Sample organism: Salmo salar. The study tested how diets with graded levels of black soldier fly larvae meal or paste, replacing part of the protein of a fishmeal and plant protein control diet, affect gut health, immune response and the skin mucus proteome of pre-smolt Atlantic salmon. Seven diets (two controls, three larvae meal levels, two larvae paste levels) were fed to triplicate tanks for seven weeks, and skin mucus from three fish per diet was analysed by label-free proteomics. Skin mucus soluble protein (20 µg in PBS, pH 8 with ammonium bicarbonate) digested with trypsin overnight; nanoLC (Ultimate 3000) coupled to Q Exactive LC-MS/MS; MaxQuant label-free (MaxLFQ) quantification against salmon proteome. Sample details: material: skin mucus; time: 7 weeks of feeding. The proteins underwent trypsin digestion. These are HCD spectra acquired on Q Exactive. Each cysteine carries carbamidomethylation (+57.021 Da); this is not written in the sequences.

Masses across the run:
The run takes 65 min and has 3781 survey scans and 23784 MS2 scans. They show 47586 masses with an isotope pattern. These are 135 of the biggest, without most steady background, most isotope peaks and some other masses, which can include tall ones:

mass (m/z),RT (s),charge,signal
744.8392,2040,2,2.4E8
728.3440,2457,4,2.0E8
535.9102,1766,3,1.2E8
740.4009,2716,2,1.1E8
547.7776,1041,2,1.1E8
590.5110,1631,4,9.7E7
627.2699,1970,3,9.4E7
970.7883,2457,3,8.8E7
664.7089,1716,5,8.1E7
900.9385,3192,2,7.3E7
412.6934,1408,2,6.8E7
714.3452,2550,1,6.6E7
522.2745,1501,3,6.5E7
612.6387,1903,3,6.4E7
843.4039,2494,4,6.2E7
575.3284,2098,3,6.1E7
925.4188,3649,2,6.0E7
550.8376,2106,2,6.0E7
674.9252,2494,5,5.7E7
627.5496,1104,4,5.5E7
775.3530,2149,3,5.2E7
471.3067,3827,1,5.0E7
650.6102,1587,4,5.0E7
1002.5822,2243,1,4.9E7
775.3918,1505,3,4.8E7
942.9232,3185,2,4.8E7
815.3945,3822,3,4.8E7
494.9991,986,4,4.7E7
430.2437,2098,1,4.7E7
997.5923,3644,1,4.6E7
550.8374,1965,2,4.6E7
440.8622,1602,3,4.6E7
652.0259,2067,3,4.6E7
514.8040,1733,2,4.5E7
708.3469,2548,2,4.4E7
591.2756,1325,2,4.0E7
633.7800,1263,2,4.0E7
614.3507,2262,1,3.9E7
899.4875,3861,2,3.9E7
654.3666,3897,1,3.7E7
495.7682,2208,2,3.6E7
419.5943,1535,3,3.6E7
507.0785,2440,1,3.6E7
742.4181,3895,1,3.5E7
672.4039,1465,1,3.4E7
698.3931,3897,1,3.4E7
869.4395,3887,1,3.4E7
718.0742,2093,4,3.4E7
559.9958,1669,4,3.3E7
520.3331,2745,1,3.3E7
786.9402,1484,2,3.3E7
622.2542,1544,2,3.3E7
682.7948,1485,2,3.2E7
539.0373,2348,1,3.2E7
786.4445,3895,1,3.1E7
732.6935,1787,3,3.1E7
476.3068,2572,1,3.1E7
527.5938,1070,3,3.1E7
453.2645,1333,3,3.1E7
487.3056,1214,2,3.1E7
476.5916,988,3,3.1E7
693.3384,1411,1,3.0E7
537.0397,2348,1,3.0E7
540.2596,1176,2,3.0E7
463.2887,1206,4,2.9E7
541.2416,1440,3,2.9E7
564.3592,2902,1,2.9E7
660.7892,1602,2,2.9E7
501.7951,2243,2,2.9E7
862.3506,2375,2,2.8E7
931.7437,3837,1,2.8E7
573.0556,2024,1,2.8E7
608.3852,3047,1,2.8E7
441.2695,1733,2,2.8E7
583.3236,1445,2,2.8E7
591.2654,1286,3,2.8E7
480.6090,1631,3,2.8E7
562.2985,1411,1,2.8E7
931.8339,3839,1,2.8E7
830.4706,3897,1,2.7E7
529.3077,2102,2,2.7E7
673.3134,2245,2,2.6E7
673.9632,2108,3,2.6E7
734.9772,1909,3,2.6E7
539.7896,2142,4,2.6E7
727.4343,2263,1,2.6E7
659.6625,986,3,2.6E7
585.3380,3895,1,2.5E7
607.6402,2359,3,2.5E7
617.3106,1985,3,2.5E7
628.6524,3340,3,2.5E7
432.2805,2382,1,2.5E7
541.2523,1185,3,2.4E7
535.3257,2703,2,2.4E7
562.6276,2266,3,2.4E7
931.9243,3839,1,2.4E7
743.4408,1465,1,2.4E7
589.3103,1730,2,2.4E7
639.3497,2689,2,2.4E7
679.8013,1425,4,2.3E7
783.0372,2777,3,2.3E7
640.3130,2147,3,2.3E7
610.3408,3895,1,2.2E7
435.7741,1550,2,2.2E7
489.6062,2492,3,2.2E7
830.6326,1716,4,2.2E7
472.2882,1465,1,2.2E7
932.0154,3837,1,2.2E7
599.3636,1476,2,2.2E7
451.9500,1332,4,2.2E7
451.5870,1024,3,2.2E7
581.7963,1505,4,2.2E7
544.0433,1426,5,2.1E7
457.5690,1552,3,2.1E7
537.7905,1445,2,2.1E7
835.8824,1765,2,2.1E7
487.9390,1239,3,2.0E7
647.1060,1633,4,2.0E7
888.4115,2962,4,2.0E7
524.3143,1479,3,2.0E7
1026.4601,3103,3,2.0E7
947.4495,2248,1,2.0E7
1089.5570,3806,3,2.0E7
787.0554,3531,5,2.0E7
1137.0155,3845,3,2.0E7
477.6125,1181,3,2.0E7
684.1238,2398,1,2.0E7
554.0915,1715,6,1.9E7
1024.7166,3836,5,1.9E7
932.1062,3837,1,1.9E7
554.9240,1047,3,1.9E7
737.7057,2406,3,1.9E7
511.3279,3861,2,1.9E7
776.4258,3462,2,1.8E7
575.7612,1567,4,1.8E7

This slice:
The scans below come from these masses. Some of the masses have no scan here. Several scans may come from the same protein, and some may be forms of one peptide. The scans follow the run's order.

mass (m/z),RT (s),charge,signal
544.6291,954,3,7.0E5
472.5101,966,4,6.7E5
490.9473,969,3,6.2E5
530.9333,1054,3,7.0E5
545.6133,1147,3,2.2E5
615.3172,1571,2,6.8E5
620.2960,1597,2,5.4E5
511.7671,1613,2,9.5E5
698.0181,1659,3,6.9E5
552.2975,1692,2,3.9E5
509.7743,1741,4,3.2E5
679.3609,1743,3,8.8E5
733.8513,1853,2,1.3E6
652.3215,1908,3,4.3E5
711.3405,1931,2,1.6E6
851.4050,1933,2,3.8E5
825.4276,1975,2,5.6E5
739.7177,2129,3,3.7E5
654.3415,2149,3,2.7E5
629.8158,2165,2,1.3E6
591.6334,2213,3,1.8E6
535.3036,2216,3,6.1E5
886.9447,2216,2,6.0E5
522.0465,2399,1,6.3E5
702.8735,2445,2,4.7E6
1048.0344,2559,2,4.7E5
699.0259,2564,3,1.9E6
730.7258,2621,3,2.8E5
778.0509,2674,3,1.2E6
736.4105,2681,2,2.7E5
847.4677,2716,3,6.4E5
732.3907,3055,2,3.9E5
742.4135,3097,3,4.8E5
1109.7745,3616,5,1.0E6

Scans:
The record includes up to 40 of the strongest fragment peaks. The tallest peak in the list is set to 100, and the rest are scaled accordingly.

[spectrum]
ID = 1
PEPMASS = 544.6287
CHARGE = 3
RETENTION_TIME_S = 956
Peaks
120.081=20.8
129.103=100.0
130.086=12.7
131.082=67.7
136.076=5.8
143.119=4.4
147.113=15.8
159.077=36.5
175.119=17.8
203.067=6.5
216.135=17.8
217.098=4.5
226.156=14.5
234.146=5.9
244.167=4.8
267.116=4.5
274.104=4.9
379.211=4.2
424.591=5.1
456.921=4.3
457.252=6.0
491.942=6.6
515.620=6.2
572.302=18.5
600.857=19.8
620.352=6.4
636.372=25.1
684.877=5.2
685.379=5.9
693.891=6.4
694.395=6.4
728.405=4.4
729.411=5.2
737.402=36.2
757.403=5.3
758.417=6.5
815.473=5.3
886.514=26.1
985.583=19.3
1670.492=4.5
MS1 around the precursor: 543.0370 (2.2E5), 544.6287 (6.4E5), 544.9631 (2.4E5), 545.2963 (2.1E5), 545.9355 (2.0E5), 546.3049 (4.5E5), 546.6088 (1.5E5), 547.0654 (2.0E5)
ID: SASDASKVATRGPGLSK, 0.99
Peaks accounted for: y1 at 147.11, y2 at 234.15, y8 at 815.47, y9 at 886.51, y10 at 985.58, y12²⁺ at 600.86, y13²⁺ at 636.37, y14²⁺ at 693.89, y15²⁺ at 737.40, y15³⁺ at 491.94, y16³⁺ at 515.62, b2 at 159.08, y1-H2O at 129.10, y1-NH3 at 130.09, y2-H2O at 216.14, y14-H2O²⁺ at 684.88, y14-NH3²⁺ at 685.38, y15-H2O²⁺ at 728.41, a2 at 131.08, int(SD) at 203.07, int(ASD) at 274.10, y14²⁺+i at 694.40

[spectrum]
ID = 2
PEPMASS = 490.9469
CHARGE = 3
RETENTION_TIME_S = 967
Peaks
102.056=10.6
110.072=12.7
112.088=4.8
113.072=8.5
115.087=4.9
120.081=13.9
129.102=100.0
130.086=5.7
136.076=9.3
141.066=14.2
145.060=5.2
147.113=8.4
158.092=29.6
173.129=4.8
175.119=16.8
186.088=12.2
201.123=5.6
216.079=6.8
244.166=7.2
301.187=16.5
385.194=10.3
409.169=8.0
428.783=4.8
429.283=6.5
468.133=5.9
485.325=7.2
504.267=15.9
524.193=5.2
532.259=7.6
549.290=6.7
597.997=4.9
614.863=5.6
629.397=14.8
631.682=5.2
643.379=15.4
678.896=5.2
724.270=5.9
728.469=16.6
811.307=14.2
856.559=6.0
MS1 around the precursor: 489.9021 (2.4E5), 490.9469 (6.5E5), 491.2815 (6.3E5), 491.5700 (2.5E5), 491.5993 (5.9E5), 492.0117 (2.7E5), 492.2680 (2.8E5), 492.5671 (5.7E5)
ID: NAGSGDLKVTVKGPK, 0.99
Peaks accounted for: y1 at 147.11, y2 at 244.17, y3 at 301.19, y4 at 429.28, y6 at 629.40, y7 at 728.47, y8 at 856.56, y8²⁺ at 428.78, y9²⁺ at 485.33, y12²⁺ at 614.86, y13²⁺ at 643.38, y14²⁺ at 678.90, b2 at 186.09, y1-H2O at 129.10, y1-NH3 at 130.09, a2 at 158.09

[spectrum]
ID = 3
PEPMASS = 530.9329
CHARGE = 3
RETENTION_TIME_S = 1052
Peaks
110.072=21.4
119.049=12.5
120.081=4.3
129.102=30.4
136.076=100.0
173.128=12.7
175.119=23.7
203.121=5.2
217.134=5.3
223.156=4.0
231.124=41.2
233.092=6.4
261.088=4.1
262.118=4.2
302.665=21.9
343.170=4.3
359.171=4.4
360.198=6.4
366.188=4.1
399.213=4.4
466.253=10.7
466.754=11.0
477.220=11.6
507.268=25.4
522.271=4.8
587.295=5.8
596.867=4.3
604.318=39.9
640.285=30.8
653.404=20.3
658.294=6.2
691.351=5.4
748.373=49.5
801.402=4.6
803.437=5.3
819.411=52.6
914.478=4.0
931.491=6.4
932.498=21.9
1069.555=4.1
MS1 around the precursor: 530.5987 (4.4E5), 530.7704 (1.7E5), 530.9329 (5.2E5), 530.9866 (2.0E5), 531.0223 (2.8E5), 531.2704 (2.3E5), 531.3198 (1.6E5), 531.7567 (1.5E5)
ID: YNDKHIAGSPFNAR isolated at M+1, 0.99
Peaks accounted for: y1 at 175.12, y3 at 360.20, y4 at 507.27, y5 at 604.32, y5²⁺ at 302.67, y6 at 691.35, y7 at 748.37, y8 at 819.41, y9 at 932.50, y9²⁺ at 466.75, y10 at 1069.56, b5 at 658.29, y3-NH3 at 343.17, y5-NH3 at 587.30, y8-H2O at 801.40, y9-H2O at 914.48, b2-NH3 at 261.09, b5-H2O at 640.29, int(FN) at 262.12, int(PFN) at 359.17, imm H at 110.07, imm F at 120.08, imm Y at 136.08

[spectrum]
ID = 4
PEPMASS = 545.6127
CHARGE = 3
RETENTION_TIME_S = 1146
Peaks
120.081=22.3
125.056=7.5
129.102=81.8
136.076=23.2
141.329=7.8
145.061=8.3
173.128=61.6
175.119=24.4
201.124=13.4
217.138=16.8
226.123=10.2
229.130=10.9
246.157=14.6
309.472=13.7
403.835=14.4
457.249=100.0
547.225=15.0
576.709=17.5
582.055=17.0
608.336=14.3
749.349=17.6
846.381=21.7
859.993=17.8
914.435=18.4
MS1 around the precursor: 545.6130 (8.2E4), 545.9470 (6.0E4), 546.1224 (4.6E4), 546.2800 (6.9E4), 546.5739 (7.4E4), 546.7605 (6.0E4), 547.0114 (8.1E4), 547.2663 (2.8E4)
ID: SIVNHAVVNEDPNAR, 0.90
Peaks accounted for: y1 at 175.12, y2 at 246.16, y4 at 457.25, y4²⁺ at 229.13, y8 at 914.44, b2 at 201.12, a2 at 173.13

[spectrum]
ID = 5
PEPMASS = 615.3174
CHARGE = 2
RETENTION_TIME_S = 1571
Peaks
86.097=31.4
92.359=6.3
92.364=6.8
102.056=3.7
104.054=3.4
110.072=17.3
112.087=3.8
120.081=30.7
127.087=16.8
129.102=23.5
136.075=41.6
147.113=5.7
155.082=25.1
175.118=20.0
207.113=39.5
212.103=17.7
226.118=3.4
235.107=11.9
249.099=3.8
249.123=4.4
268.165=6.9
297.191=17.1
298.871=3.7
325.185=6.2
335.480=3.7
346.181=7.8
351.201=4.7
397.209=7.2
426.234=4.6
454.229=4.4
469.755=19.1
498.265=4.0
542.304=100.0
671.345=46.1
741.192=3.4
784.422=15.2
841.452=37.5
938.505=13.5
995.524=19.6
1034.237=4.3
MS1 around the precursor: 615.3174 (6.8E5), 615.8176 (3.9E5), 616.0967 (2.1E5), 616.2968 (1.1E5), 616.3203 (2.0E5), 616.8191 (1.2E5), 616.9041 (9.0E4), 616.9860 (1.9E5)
ID: AYGPGLEPVGNR, 0.99
Peaks accounted for: y1 at 175.12, y3 at 346.18, y5 at 542.30, y6 at 671.35, y7 at 784.42, y8 at 841.45, y9 at 938.51, y9²⁺ at 469.76, y10 at 995.52, y10²⁺ at 498.27, b2 at 235.11, a2 at 207.11, int(GP-CO) at 127.09, int(GP) at 155.08, int(GPG) at 212.10, int(PGL) at 268.17, int(GPGL) at 325.19, int(PGLE) at 397.21, imm L/I at 86.10, imm E at 102.06, imm R-NH3 at 112.09, imm Y at 136.08

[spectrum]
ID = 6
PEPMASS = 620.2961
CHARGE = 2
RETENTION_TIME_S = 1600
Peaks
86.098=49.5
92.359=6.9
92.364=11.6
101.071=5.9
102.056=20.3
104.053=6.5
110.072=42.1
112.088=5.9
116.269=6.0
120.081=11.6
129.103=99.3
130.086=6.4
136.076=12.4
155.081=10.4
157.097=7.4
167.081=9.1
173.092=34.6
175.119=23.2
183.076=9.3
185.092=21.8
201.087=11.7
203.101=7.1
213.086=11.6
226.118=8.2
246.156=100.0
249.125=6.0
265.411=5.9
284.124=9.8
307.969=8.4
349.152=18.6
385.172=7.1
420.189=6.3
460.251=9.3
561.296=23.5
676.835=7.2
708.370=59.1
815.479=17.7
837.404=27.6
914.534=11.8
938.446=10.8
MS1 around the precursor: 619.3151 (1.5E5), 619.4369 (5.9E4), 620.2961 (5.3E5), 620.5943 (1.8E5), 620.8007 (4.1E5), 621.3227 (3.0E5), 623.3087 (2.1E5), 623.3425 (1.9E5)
ID: EATTEFTVDAR, 0.99
Peaks accounted for: y1 at 175.12, y2 at 246.16, y4 at 460.25, y5 at 561.30, y6 at 708.37, y7 at 837.40, y8 at 938.45, b2 at 201.09, b2-H2O at 183.08, b3-H2O at 284.12, b4-H2O at 385.17, a1 at 102.06, a2 at 173.09, int(TT-H2O) at 185.09, int(TT) at 203.10, int(FT) at 249.13, imm R-NH3 at 112.09, imm F at 120.08

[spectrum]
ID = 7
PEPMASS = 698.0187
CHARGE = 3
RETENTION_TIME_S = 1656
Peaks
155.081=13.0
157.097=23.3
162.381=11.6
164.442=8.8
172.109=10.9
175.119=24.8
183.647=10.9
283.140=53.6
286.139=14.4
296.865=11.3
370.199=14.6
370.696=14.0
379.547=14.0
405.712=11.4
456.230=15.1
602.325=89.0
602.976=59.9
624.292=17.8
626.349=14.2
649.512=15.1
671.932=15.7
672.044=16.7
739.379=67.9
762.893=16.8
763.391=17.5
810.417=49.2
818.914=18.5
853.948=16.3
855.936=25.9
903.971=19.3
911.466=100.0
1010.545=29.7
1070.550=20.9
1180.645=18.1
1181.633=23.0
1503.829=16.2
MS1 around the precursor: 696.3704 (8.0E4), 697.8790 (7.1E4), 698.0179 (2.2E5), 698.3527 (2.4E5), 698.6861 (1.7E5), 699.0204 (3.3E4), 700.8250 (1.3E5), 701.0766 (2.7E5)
ID: VGEPGQSADAGLVTAHGAGLER, 0.99
Peaks accounted for: y1 at 175.12, y6 at 602.33, y7 at 739.38, y7²⁺ at 370.20, y8 at 810.42, y8²⁺ at 405.71, y9 at 911.47, y9²⁺ at 456.23, y10 at 1010.55, y12 at 1180.65, y13²⁺ at 626.35, y16²⁺ at 762.89, y19²⁺ at 903.97, y19³⁺ at 602.98, b2 at 157.10, b3 at 286.14, int(PG) at 155.08, int(PGQ) at 283.14, y16²⁺+i at 763.39

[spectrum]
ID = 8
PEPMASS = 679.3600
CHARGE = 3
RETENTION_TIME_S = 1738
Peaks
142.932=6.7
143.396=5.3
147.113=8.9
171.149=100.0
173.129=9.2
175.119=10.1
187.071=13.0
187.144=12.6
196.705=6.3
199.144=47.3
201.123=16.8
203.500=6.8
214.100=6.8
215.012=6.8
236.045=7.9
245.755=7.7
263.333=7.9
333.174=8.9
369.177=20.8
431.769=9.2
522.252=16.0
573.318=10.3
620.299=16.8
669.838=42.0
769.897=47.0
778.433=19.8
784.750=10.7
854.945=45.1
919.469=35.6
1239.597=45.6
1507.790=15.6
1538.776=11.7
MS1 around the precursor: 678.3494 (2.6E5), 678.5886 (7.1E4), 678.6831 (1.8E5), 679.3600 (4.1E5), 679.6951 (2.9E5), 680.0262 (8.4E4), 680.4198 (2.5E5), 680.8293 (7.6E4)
ID: VVEGLSIVSNMEKKGSSSGK, 0.90
Peaks accounted for: y1 at 147.11, y6 at 522.25, y8 at 778.43, y12 at 1239.60, y12²⁺ at 620.30, y13²⁺ at 669.84, y15 at 1538.78, y15²⁺ at 769.90, y17²⁺ at 854.95, y18²⁺ at 919.47, b2 at 199.14, a2 at 171.15, int(LS-CO) at 173.13, int(EG) at 187.07, int(LS) at 201.12

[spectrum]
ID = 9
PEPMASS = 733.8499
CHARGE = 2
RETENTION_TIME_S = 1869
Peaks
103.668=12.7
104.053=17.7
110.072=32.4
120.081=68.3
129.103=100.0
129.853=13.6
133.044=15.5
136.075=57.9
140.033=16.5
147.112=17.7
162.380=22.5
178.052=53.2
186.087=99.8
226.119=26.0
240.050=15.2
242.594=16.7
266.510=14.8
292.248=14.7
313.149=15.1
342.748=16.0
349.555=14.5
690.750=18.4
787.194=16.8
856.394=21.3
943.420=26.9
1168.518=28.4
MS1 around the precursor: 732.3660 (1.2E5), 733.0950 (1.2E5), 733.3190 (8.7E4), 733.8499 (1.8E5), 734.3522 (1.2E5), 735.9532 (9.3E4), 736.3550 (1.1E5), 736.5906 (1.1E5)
ID: ANIPQSFTVDCSK, 0.90
Peaks accounted for: y1 at 147.11, y7 at 856.39, y8 at 943.42, y10 at 1168.52, b2 at 186.09, y1-H2O at 129.10, int(PQS) at 313.15, imm F at 120.08, imm C(cam) at 133.04

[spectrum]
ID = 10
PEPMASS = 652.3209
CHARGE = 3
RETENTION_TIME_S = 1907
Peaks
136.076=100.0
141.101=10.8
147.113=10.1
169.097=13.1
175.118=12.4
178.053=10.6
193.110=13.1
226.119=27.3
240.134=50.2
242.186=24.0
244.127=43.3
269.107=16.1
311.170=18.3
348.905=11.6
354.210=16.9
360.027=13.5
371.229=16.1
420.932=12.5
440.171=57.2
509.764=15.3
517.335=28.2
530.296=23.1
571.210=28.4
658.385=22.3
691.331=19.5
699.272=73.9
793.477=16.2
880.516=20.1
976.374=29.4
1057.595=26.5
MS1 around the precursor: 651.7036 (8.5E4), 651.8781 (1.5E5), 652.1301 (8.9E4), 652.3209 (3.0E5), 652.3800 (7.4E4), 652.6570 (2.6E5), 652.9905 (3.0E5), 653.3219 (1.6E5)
ID: HMGNMQYNVSYILKEK, 0.99
Peaks accounted for: y1 at 147.11, y4 at 517.34, y6 at 793.48, y7 at 880.52, b2 at 269.11, b4 at 440.17, b5 at 571.21, b6 at 699.27, b8 at 976.37, int(LK) at 242.19, int(LKE) at 371.23, imm Y at 136.08

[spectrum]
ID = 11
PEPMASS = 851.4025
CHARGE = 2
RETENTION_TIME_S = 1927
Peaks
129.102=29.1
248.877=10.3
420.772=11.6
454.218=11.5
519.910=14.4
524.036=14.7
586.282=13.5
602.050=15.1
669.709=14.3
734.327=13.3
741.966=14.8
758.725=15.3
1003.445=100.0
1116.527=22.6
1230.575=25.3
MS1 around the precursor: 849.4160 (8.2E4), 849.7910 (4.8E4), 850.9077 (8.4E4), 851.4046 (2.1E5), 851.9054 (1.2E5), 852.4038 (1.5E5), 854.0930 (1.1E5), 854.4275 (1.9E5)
ID: SPSTVNIGPASMPGACR, 0.60
Peaks accounted for: y10 at 1003.45, y11 at 1116.53, y12 at 1230.58, b6 at 586.28

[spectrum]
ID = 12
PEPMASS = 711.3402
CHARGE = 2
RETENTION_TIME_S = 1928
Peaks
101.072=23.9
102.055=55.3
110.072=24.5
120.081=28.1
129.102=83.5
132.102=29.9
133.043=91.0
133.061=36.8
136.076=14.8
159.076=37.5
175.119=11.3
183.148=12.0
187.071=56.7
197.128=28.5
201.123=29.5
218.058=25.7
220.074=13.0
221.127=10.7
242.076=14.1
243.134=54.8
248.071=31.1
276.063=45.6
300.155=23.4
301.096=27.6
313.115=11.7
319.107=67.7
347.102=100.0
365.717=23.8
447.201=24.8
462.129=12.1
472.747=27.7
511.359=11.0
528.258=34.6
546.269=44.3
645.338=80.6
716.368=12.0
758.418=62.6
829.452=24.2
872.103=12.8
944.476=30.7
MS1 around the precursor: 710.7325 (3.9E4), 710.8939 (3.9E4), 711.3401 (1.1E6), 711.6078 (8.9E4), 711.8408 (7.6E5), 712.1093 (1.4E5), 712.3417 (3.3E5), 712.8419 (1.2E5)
ID: CSAKVVIADCGEL, 0.99
Peaks accounted for: y1 at 132.10, b2 at 248.07, b3 at 319.11, b4 at 447.20, b5 at 546.27, b6 at 645.34, b7 at 758.42, b8 at 829.45, b9 at 944.48, b9²⁺ at 472.75, y2-H2O at 243.13, y3-H2O at 300.16, b3-H2O at 301.10, b5-H2O at 528.26, a1 at 133.04, a2 at 220.07, int(SA) at 159.08, int(AD) at 187.07, int(CG) at 218.06, int(DC) at 276.06, int(ADC) at 347.10, int(DCGE) at 462.13, imm E at 102.06

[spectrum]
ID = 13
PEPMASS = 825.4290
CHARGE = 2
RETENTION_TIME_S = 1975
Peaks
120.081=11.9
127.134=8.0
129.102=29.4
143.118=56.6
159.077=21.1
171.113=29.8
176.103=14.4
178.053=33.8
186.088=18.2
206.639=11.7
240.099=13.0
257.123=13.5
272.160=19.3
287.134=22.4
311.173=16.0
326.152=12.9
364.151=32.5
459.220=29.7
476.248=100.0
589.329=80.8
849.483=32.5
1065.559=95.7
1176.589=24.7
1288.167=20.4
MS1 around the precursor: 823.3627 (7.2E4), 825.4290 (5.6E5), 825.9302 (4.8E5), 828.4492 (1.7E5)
ID: GITGQQSEFIINNTK, 0.90
Peaks accounted for: y4 at 476.25, y5 at 589.33, y7 at 849.48, y9 at 1065.56, b2 at 171.11, b3 at 272.16, y1-H2O at 129.10, y4-NH3 at 459.22, y10-NH3 at 1176.59, b4-H2O at 311.17, a2 at 143.12, int(TG) at 159.08, int(GQ) at 186.09, int(QQ) at 257.12, int(TGQ) at 287.13, int(SEF) at 364.15, imm F at 120.08

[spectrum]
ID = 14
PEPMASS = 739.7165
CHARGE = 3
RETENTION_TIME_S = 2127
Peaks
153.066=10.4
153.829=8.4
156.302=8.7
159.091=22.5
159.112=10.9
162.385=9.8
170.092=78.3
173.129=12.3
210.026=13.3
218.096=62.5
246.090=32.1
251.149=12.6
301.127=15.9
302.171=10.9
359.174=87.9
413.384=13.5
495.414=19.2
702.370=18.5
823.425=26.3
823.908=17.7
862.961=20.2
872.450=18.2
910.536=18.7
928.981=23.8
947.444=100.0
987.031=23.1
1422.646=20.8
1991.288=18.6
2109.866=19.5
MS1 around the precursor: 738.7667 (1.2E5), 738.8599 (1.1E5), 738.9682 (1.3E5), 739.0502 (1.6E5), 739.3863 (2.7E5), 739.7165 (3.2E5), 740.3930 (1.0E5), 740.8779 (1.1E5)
ID: NMLLVGVHGPHIPCEEVSVK isolated at M+2, 0.60
Peaks accounted for: y8 at 947.44, y16²⁺ at 872.45, y17²⁺ at 928.98, b2 at 246.09, b3 at 359.17, a2 at 218.10, int(HI) at 251.15

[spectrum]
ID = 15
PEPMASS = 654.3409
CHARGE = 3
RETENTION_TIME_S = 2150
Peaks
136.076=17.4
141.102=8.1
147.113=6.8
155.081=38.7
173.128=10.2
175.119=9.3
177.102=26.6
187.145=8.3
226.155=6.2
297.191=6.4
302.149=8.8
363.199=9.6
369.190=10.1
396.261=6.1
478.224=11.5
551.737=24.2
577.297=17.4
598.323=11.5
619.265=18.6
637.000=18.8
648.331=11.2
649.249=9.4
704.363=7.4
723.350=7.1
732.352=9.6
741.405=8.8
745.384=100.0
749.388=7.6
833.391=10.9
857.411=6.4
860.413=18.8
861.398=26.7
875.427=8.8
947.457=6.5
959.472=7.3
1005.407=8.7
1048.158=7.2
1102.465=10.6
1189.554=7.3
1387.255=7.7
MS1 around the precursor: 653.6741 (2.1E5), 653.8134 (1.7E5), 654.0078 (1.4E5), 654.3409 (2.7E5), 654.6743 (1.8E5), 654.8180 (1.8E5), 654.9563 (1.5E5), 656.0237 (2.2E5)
ID: ATPGFPAKVMVDPAVDTSR isolated at M+2, 0.90
Peaks accounted for: y1 at 175.12, y3 at 363.20, y4 at 478.22, y5 at 577.30, y6 at 648.33, y7 at 745.38, y8 at 860.41, y9 at 959.47, b2-H2O at 155.08, int(PAK) at 297.19, int(PGF) at 302.15, int(PAKV) at 396.26

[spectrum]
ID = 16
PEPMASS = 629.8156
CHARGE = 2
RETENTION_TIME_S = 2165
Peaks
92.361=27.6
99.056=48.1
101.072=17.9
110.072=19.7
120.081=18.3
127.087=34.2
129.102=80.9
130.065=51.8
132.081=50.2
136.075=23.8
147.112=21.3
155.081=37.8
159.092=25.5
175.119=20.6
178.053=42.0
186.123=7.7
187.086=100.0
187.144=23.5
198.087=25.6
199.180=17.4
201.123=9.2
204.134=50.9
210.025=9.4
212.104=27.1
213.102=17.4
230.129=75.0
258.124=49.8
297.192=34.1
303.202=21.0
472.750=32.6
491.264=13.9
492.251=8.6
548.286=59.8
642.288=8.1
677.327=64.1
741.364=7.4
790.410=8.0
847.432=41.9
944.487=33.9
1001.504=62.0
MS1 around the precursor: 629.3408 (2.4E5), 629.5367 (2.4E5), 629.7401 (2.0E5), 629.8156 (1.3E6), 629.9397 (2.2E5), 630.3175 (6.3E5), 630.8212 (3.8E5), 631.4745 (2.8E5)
ID: AWGPGLEGGMVGK, 0.99
Peaks accounted for: y1 at 147.11, y2 at 204.13, y3 at 303.20, y5 at 491.26, y6 at 548.29, y7 at 677.33, y8 at 790.41, y9 at 847.43, y10 at 944.49, y10²⁺ at 472.75, y11 at 1001.50, b2 at 258.12, y1-H2O at 129.10, y2-H2O at 186.12, y11-H2O²⁺ at 492.25, a2 at 230.13, int(GP-CO) at 127.09, int(GP) at 155.08, int(GPG) at 212.10, imm W at 159.09

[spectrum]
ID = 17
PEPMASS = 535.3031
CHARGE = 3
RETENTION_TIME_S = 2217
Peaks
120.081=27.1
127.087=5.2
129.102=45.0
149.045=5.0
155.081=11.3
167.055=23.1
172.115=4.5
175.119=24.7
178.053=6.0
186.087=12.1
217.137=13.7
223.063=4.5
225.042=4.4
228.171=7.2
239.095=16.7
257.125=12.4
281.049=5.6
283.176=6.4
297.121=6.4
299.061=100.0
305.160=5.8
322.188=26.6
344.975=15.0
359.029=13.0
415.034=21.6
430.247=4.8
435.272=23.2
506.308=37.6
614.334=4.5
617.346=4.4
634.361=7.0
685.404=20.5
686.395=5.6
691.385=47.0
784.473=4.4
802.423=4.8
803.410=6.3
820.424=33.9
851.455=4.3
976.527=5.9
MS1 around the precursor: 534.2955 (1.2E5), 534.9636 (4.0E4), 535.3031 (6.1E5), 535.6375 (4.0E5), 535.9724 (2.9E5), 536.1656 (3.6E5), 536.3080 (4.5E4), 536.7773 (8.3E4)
ID: VKVFGPGVEGQALFR, 0.98
Peaks accounted for: y1 at 175.12, y2 at 322.19, y3 at 435.27, y4 at 506.31, y5 at 634.36, y6 at 691.39, y7 at 820.42, y9 at 976.53, b2 at 228.17, b7 at 685.40, b8 at 784.47, y2-NH3 at 305.16, y5-NH3 at 617.35, y7-H2O at 802.42, y7-NH3 at 803.41, int(GP-CO) at 127.09, int(GP) at 155.08, int(GQ) at 186.09, int(GQA) at 257.13, imm F at 120.08

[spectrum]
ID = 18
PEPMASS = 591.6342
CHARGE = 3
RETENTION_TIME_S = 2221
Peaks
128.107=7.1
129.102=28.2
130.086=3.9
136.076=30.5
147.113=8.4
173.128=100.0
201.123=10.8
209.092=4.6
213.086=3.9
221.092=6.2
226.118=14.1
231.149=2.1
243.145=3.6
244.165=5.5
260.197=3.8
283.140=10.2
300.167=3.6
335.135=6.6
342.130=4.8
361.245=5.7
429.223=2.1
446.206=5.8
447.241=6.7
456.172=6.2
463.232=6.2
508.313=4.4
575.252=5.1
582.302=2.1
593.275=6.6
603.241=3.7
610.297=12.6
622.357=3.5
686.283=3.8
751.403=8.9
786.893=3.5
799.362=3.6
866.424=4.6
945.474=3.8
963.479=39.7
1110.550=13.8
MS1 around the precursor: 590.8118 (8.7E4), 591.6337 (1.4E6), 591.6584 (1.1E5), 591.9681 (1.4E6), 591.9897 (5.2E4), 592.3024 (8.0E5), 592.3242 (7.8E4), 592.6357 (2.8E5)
ID: SIYGNKFPDENFTLK, 0.99
Peaks accounted for: y1 at 147.11, y2 at 260.20, y3 at 361.25, y4 at 508.31, y5 at 622.36, y6 at 751.40, y7 at 866.42, y8 at 963.48, y9 at 1110.55, y13²⁺ at 786.89, b2 at 201.12, y1-H2O at 129.10, y1-NH3 at 130.09, y8-H2O at 945.47, a2 at 173.13, int(PD) at 213.09, int(YG) at 221.09, int(NK) at 243.15, int(GNK) at 300.17, int(YGN) at 335.14, int(PDE) at 342.13, int(PDEN) at 456.17, int(YGNK) at 463.23, int(PDENF) at 603.24, imm Y at 136.08

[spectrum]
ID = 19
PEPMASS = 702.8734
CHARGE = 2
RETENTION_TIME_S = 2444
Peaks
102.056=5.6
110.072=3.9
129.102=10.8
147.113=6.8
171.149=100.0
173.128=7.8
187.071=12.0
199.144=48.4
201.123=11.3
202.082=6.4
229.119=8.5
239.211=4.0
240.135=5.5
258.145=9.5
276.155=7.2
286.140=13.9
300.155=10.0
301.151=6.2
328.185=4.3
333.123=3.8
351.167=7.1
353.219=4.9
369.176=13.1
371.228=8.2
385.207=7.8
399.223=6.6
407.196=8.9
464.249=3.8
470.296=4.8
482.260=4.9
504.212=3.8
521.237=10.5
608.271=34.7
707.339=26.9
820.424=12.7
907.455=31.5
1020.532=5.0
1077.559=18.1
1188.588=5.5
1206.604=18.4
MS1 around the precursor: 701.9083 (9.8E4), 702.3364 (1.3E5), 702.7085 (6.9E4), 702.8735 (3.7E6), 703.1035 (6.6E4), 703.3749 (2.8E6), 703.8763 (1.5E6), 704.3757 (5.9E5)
Against scan 8, the neutral mass is about 631.33 Da lighter. Recurring here: scan 8's b2 and y1. Shifted by that mass: that scan's y12 to 608.27 (y5 here), y15 to 907.46 (y8 here).
ID: VVEGLSIVSNMEK, 0.99
Peaks accounted for: y1 at 147.11, y2 at 276.16, y3 at 407.20, y4 at 521.24, y5 at 608.27, y6 at 707.34, y7 at 820.42, y8 at 907.46, y9 at 1020.53, y10 at 1077.56, y11 at 1206.60, b2 at 199.14, b3 at 328.19, b4 at 385.21, y1-H2O at 129.10, y2-H2O at 258.15, y4-NH3 at 504.21, y11-H2O at 1188.59, a2 at 171.15, int(LS-CO) at 173.13, int(EG) at 187.07, int(LS) at 201.12, int(SN) at 202.08, int(VE) at 229.12, int(VEG) at 286.14, int(EGL) at 300.16, int(VSN) at 301.15, int(SNM) at 333.12, int(GLSI) at 371.23, int(VEGL) at 399.22, imm E at 102.06

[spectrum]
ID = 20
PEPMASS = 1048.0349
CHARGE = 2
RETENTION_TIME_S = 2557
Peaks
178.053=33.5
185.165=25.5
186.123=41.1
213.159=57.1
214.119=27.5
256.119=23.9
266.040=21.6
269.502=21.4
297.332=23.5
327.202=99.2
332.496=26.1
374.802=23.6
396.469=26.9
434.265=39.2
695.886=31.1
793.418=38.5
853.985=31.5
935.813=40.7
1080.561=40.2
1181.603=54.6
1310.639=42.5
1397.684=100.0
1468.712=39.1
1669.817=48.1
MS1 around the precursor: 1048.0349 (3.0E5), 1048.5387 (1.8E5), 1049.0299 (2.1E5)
ID: LVNVSNASETSSLMVESVTK, 0.99
Peaks accounted for: y4 at 434.27, y7 at 793.42, y10 at 1080.56, y11 at 1181.60, y12 at 1310.64, y13 at 1397.68, y14 at 1468.71, y16 at 1669.82, b2 at 213.16, b3 at 327.20, a2 at 185.17, int(VN-CO) at 186.12, int(VN) at 214.12

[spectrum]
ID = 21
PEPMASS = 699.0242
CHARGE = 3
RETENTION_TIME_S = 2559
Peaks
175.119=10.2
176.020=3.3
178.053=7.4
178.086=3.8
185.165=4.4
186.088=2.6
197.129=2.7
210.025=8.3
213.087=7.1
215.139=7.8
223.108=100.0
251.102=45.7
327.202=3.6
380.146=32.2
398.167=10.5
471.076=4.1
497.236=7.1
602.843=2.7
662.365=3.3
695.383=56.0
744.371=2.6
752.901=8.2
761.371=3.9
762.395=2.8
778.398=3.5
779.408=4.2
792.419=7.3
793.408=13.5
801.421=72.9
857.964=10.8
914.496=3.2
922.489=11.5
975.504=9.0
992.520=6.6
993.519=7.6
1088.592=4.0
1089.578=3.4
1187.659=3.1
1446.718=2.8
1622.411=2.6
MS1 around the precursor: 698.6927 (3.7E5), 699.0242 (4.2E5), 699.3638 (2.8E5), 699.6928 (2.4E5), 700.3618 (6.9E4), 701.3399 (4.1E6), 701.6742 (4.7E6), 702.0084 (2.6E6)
ID: SYELPDGQVITIGNERFR isolated at M+1, 0.90
Peaks accounted for: y1 at 175.12, y6 at 778.40, y8 at 992.52, y10²⁺ at 602.84, y12²⁺ at 695.38, y13²⁺ at 752.90, y14²⁺ at 801.42, y15²⁺ at 857.96, y16²⁺ at 922.49, b2 at 251.10, b3 at 380.15, y6-NH3 at 761.37, y8-NH3 at 975.50, y9-NH3 at 1088.59, y10-NH3 at 1187.66, y14-H2O²⁺ at 792.42, a2 at 223.11, int(GQ) at 186.09, int(IT-H2O) at 197.13, int(PD) at 213.09, int(IT) at 215.14, int(PDGQ) at 398.17, int(PDGQV) at 497.24, y6+i at 779.41, y8+i at 993.52

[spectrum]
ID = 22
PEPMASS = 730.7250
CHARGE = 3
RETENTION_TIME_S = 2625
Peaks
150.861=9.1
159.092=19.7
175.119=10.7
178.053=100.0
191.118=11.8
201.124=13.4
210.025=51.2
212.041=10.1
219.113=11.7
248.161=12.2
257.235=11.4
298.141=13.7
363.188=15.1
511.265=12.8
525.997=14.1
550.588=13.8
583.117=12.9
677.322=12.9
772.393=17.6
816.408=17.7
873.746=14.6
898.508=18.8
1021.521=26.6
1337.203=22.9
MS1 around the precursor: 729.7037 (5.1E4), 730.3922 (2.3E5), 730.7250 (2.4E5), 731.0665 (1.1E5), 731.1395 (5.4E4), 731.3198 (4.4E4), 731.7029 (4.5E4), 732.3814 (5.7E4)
ID: AFGPGLKGGLVGNPAEFTIDTK isolated at M+1, 0.60
Peaks accounted for: y2 at 248.16, y3 at 363.19, y9 at 1021.52, y9²⁺ at 511.27, b2 at 219.11, b10 at 898.51, a2 at 191.12, int(PAE) at 298.14

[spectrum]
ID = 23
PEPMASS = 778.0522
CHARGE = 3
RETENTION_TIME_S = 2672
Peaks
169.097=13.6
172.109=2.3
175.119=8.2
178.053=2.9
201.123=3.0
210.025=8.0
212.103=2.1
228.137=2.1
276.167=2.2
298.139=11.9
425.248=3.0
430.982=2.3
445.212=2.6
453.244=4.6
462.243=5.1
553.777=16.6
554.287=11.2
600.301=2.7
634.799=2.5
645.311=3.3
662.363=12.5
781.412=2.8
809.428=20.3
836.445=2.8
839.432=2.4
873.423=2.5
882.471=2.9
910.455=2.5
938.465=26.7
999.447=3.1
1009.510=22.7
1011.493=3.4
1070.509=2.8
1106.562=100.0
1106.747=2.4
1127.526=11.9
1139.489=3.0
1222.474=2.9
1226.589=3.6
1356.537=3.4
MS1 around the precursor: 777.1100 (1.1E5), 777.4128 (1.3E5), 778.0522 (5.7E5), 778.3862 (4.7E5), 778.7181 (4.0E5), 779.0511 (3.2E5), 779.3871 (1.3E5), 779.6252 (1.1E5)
ID: AGGPGLEKAECGVPAEFSIWTR, 0.99
Peaks accounted for: y1 at 175.12, y2 at 276.17, y3 at 462.24, y5 at 662.36, y6 at 809.43, y7 at 938.47, y8 at 1009.51, y9 at 1106.56, y9²⁺ at 553.78, b6 at 453.24, b9 at 781.41, b10 at 910.46, b11 at 1070.51, b12 at 1127.53, b13 at 1226.59, y3-NH3 at 445.21, a6 at 425.25, a10 at 882.47, int(PA) at 169.10, int(SI) at 201.12, int(GGP) at 212.10, int(PAE) at 298.14

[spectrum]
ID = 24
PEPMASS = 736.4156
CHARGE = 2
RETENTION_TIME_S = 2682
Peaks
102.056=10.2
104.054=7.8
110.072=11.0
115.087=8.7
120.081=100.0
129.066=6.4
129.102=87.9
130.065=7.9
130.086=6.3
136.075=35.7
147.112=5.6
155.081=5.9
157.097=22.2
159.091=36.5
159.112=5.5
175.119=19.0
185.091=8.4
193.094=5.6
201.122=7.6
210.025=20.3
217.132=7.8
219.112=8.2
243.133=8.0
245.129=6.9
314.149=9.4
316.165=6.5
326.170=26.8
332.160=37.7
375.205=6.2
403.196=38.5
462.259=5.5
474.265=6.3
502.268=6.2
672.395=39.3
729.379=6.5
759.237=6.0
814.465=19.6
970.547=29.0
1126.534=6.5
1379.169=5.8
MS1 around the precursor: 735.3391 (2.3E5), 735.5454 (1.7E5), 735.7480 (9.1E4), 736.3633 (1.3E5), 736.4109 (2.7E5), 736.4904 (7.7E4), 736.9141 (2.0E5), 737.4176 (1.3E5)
ID: SPFAVGVAAPLDVTK, 0.90
Peaks accounted for: y1 at 147.11, y4 at 462.26, y6 at 672.40, y8 at 814.47, y10 at 970.55, b2 at 185.09, b3 at 332.16, b4 at 403.20, b5 at 502.27, b8 at 729.38, y1-H2O at 129.10, y1-NH3 at 130.09, b3-H2O at 314.15, a2 at 157.10, a4 at 375.21, int(VT) at 201.12, int(PF-CO) at 217.13, int(FA) at 219.11, int(PF) at 245.13, int(PFA) at 316.17, int(PLD) at 326.17, imm F at 120.08

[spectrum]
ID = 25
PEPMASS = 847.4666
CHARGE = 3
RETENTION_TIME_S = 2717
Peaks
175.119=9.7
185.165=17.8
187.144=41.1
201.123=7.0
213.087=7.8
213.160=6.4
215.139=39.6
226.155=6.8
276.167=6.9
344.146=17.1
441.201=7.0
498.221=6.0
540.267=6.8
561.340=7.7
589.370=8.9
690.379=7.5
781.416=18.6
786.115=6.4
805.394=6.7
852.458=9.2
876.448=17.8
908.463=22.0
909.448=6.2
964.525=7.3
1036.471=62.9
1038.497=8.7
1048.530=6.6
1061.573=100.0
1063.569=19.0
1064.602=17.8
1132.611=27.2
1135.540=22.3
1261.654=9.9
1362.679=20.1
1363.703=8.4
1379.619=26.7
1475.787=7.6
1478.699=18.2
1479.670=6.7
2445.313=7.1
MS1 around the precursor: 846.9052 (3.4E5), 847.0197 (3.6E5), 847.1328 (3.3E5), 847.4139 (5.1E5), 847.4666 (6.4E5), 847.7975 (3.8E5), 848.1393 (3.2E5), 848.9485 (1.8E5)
ID: VLAKGPGLQEAITEAPNNFSIITR isolated at M+1, 0.90
Peaks accounted for: y1 at 175.12, y2 at 276.17, y5 at 589.37, y8 at 964.53, y9 at 1061.57, y10 at 1132.61, y11 at 1261.65, y13 at 1475.79, b2 at 213.16, b11 at 1064.60, b5-H2O²⁺ at 226.16, a2 at 185.17

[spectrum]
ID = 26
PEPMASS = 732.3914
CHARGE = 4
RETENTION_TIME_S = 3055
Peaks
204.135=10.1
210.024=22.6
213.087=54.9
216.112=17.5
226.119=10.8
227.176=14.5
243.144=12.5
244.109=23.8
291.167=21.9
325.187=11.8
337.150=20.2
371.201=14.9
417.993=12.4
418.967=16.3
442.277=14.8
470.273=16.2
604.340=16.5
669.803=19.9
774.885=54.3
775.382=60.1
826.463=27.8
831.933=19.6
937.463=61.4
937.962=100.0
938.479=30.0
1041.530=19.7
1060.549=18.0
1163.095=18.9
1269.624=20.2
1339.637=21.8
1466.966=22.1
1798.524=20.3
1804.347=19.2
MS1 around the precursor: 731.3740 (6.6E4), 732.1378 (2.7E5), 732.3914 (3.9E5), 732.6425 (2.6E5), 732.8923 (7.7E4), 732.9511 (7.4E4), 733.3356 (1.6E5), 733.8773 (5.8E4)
ID: LLGWIQNKVPDLPINNFSRDWQSGK isolated at M+1, 0.90
Peaks accounted for: y2 at 204.14, y3 at 291.17, y13²⁺ at 774.89, y16²⁺ at 937.46, b2 at 227.18, b4 at 470.27, y20-H2O²⁺ at 1163.10, int(PIN) at 325.19, int(QNK) at 371.20, y13²⁺+i at 775.38, y16²⁺+i at 937.96

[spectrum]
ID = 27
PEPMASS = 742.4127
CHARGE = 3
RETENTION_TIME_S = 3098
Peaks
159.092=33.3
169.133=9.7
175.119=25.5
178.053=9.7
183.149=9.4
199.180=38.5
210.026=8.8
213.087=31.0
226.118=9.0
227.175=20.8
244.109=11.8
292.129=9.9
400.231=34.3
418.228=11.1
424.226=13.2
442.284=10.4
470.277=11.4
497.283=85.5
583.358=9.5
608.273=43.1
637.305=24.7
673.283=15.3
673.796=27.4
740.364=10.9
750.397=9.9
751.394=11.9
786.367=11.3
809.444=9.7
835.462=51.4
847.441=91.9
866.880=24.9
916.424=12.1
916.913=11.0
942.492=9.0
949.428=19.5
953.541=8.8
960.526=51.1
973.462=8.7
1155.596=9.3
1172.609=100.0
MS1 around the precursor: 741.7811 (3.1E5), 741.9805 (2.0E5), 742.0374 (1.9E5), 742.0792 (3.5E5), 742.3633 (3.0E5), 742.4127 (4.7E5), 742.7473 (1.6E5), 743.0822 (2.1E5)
ID: LLGWIQNKVPDLPINNFSR isolated at M+1, 0.98
Peaks accounted for: y1 at 175.12, y5 at 637.31, y6 at 750.40, y7 at 847.44, y7²⁺ at 424.23, y8 at 960.53, y10 at 1172.61, b2 at 227.18, b4 at 470.28, b5 at 583.36, a2 at 199.18, a4 at 442.28, int(PD) at 213.09, int(GW) at 244.11, imm W at 159.09, y6+i at 751.39

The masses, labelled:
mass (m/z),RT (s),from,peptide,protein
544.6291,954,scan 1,SASDASKVATRGPGLSK,flnba
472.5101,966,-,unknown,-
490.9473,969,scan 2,NAGSGDLKVTVKGPK,flnba
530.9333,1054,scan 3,YNDKHIAGSPFNAR isolated at M+1,flnba
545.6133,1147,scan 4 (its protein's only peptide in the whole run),SIVNHAVVNEDPNAR,Kinesin-like protein KIF13B isoform X1 (A0ABM3CY55) (rests on one peptide)
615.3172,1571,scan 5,AYGPGLEPVGNR,flnba
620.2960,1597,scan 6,EATTEFTVDAR,flnba
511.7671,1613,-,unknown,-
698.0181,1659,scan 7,VGEPGQSADAGLVTAHGAGLER,flnba
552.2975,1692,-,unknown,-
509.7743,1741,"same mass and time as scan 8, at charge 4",VVEGLSIVSNMEKKGSSSGK,PPIA
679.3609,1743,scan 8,VVEGLSIVSNMEKKGSSSGK,PPIA
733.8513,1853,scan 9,ANIPQSFTVDCSK,flnba
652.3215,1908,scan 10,HMGNMQYNVSYILKEK,flnba
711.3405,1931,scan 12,CSAKVVIADCGEL,PPIA
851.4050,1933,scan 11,SPSTVNIGPASMPGACR (uncertain),"flnba, if the peptide is right"
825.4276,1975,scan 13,GITGQQSEFIINNTK,flnba
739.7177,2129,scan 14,NMLLVGVHGPHIPCEEVSVK isolated at M+2 (uncertain),"flnba, if the peptide is right"
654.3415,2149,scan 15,ATPGFPAKVMVDPAVDTSR isolated at M+2,flnba
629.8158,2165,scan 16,AWGPGLEGGMVGK,flnba
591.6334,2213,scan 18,SIYGNKFPDENFTLK,PPIA
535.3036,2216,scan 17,VKVFGPGVEGQALFR,flnba
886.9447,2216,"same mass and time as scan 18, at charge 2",SIYGNKFPDENFTLK,PPIA
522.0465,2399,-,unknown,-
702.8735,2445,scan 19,VVEGLSIVSNMEK,PPIA
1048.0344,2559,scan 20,LVNVSNASETSSLMVESVTK,flnba
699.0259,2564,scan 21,SYELPDGQVITIGNERFR isolated at M+1,actb
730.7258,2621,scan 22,AFGPGLKGGLVGNPAEFTIDTK isolated at M+1 (uncertain),"flnba, if the peptide is right"
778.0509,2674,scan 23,AGGPGLEKAECGVPAEFSIWTR,flnba
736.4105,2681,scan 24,SPFAVGVAAPLDVTK,flnba
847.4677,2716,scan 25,VLAKGPGLQEAITEAPNNFSIITR isolated at M+1,flnba
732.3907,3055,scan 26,LLGWIQNKVPDLPINNFSRDWQSGK isolated at M+1,flnba
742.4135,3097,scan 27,LLGWIQNKVPDLPINNFSR isolated at M+1,flnba
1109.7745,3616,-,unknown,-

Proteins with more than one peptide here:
- Scans 1, 2, 3, 5, 6, 7, 9, 10, 13, 15, 16, 17, 20, 23, 24, 25, 26 and 27: 18 peptides of Filamin-B isoform X1 (flnba, A0ABM3DS75). These scans cover residues 145-169, 258-269, 478-492, 551-563, 929-943, 1212-1256, 1331-1354, 1437-1449, 1897-1910, 2200-2221, 2377-2413, 2478-2497, 2510-2526 and 2565-2580 of its 2604 residues. Scans 11, 14 and 22 may belong here too.
- Scans 8, 12, 18 and 19: 4 peptides of Peptidyl-prolyl cis-trans isomerase (PPIA, B9EPT4). These scans cover residues 77-91 and 132-164 of its 164 residues.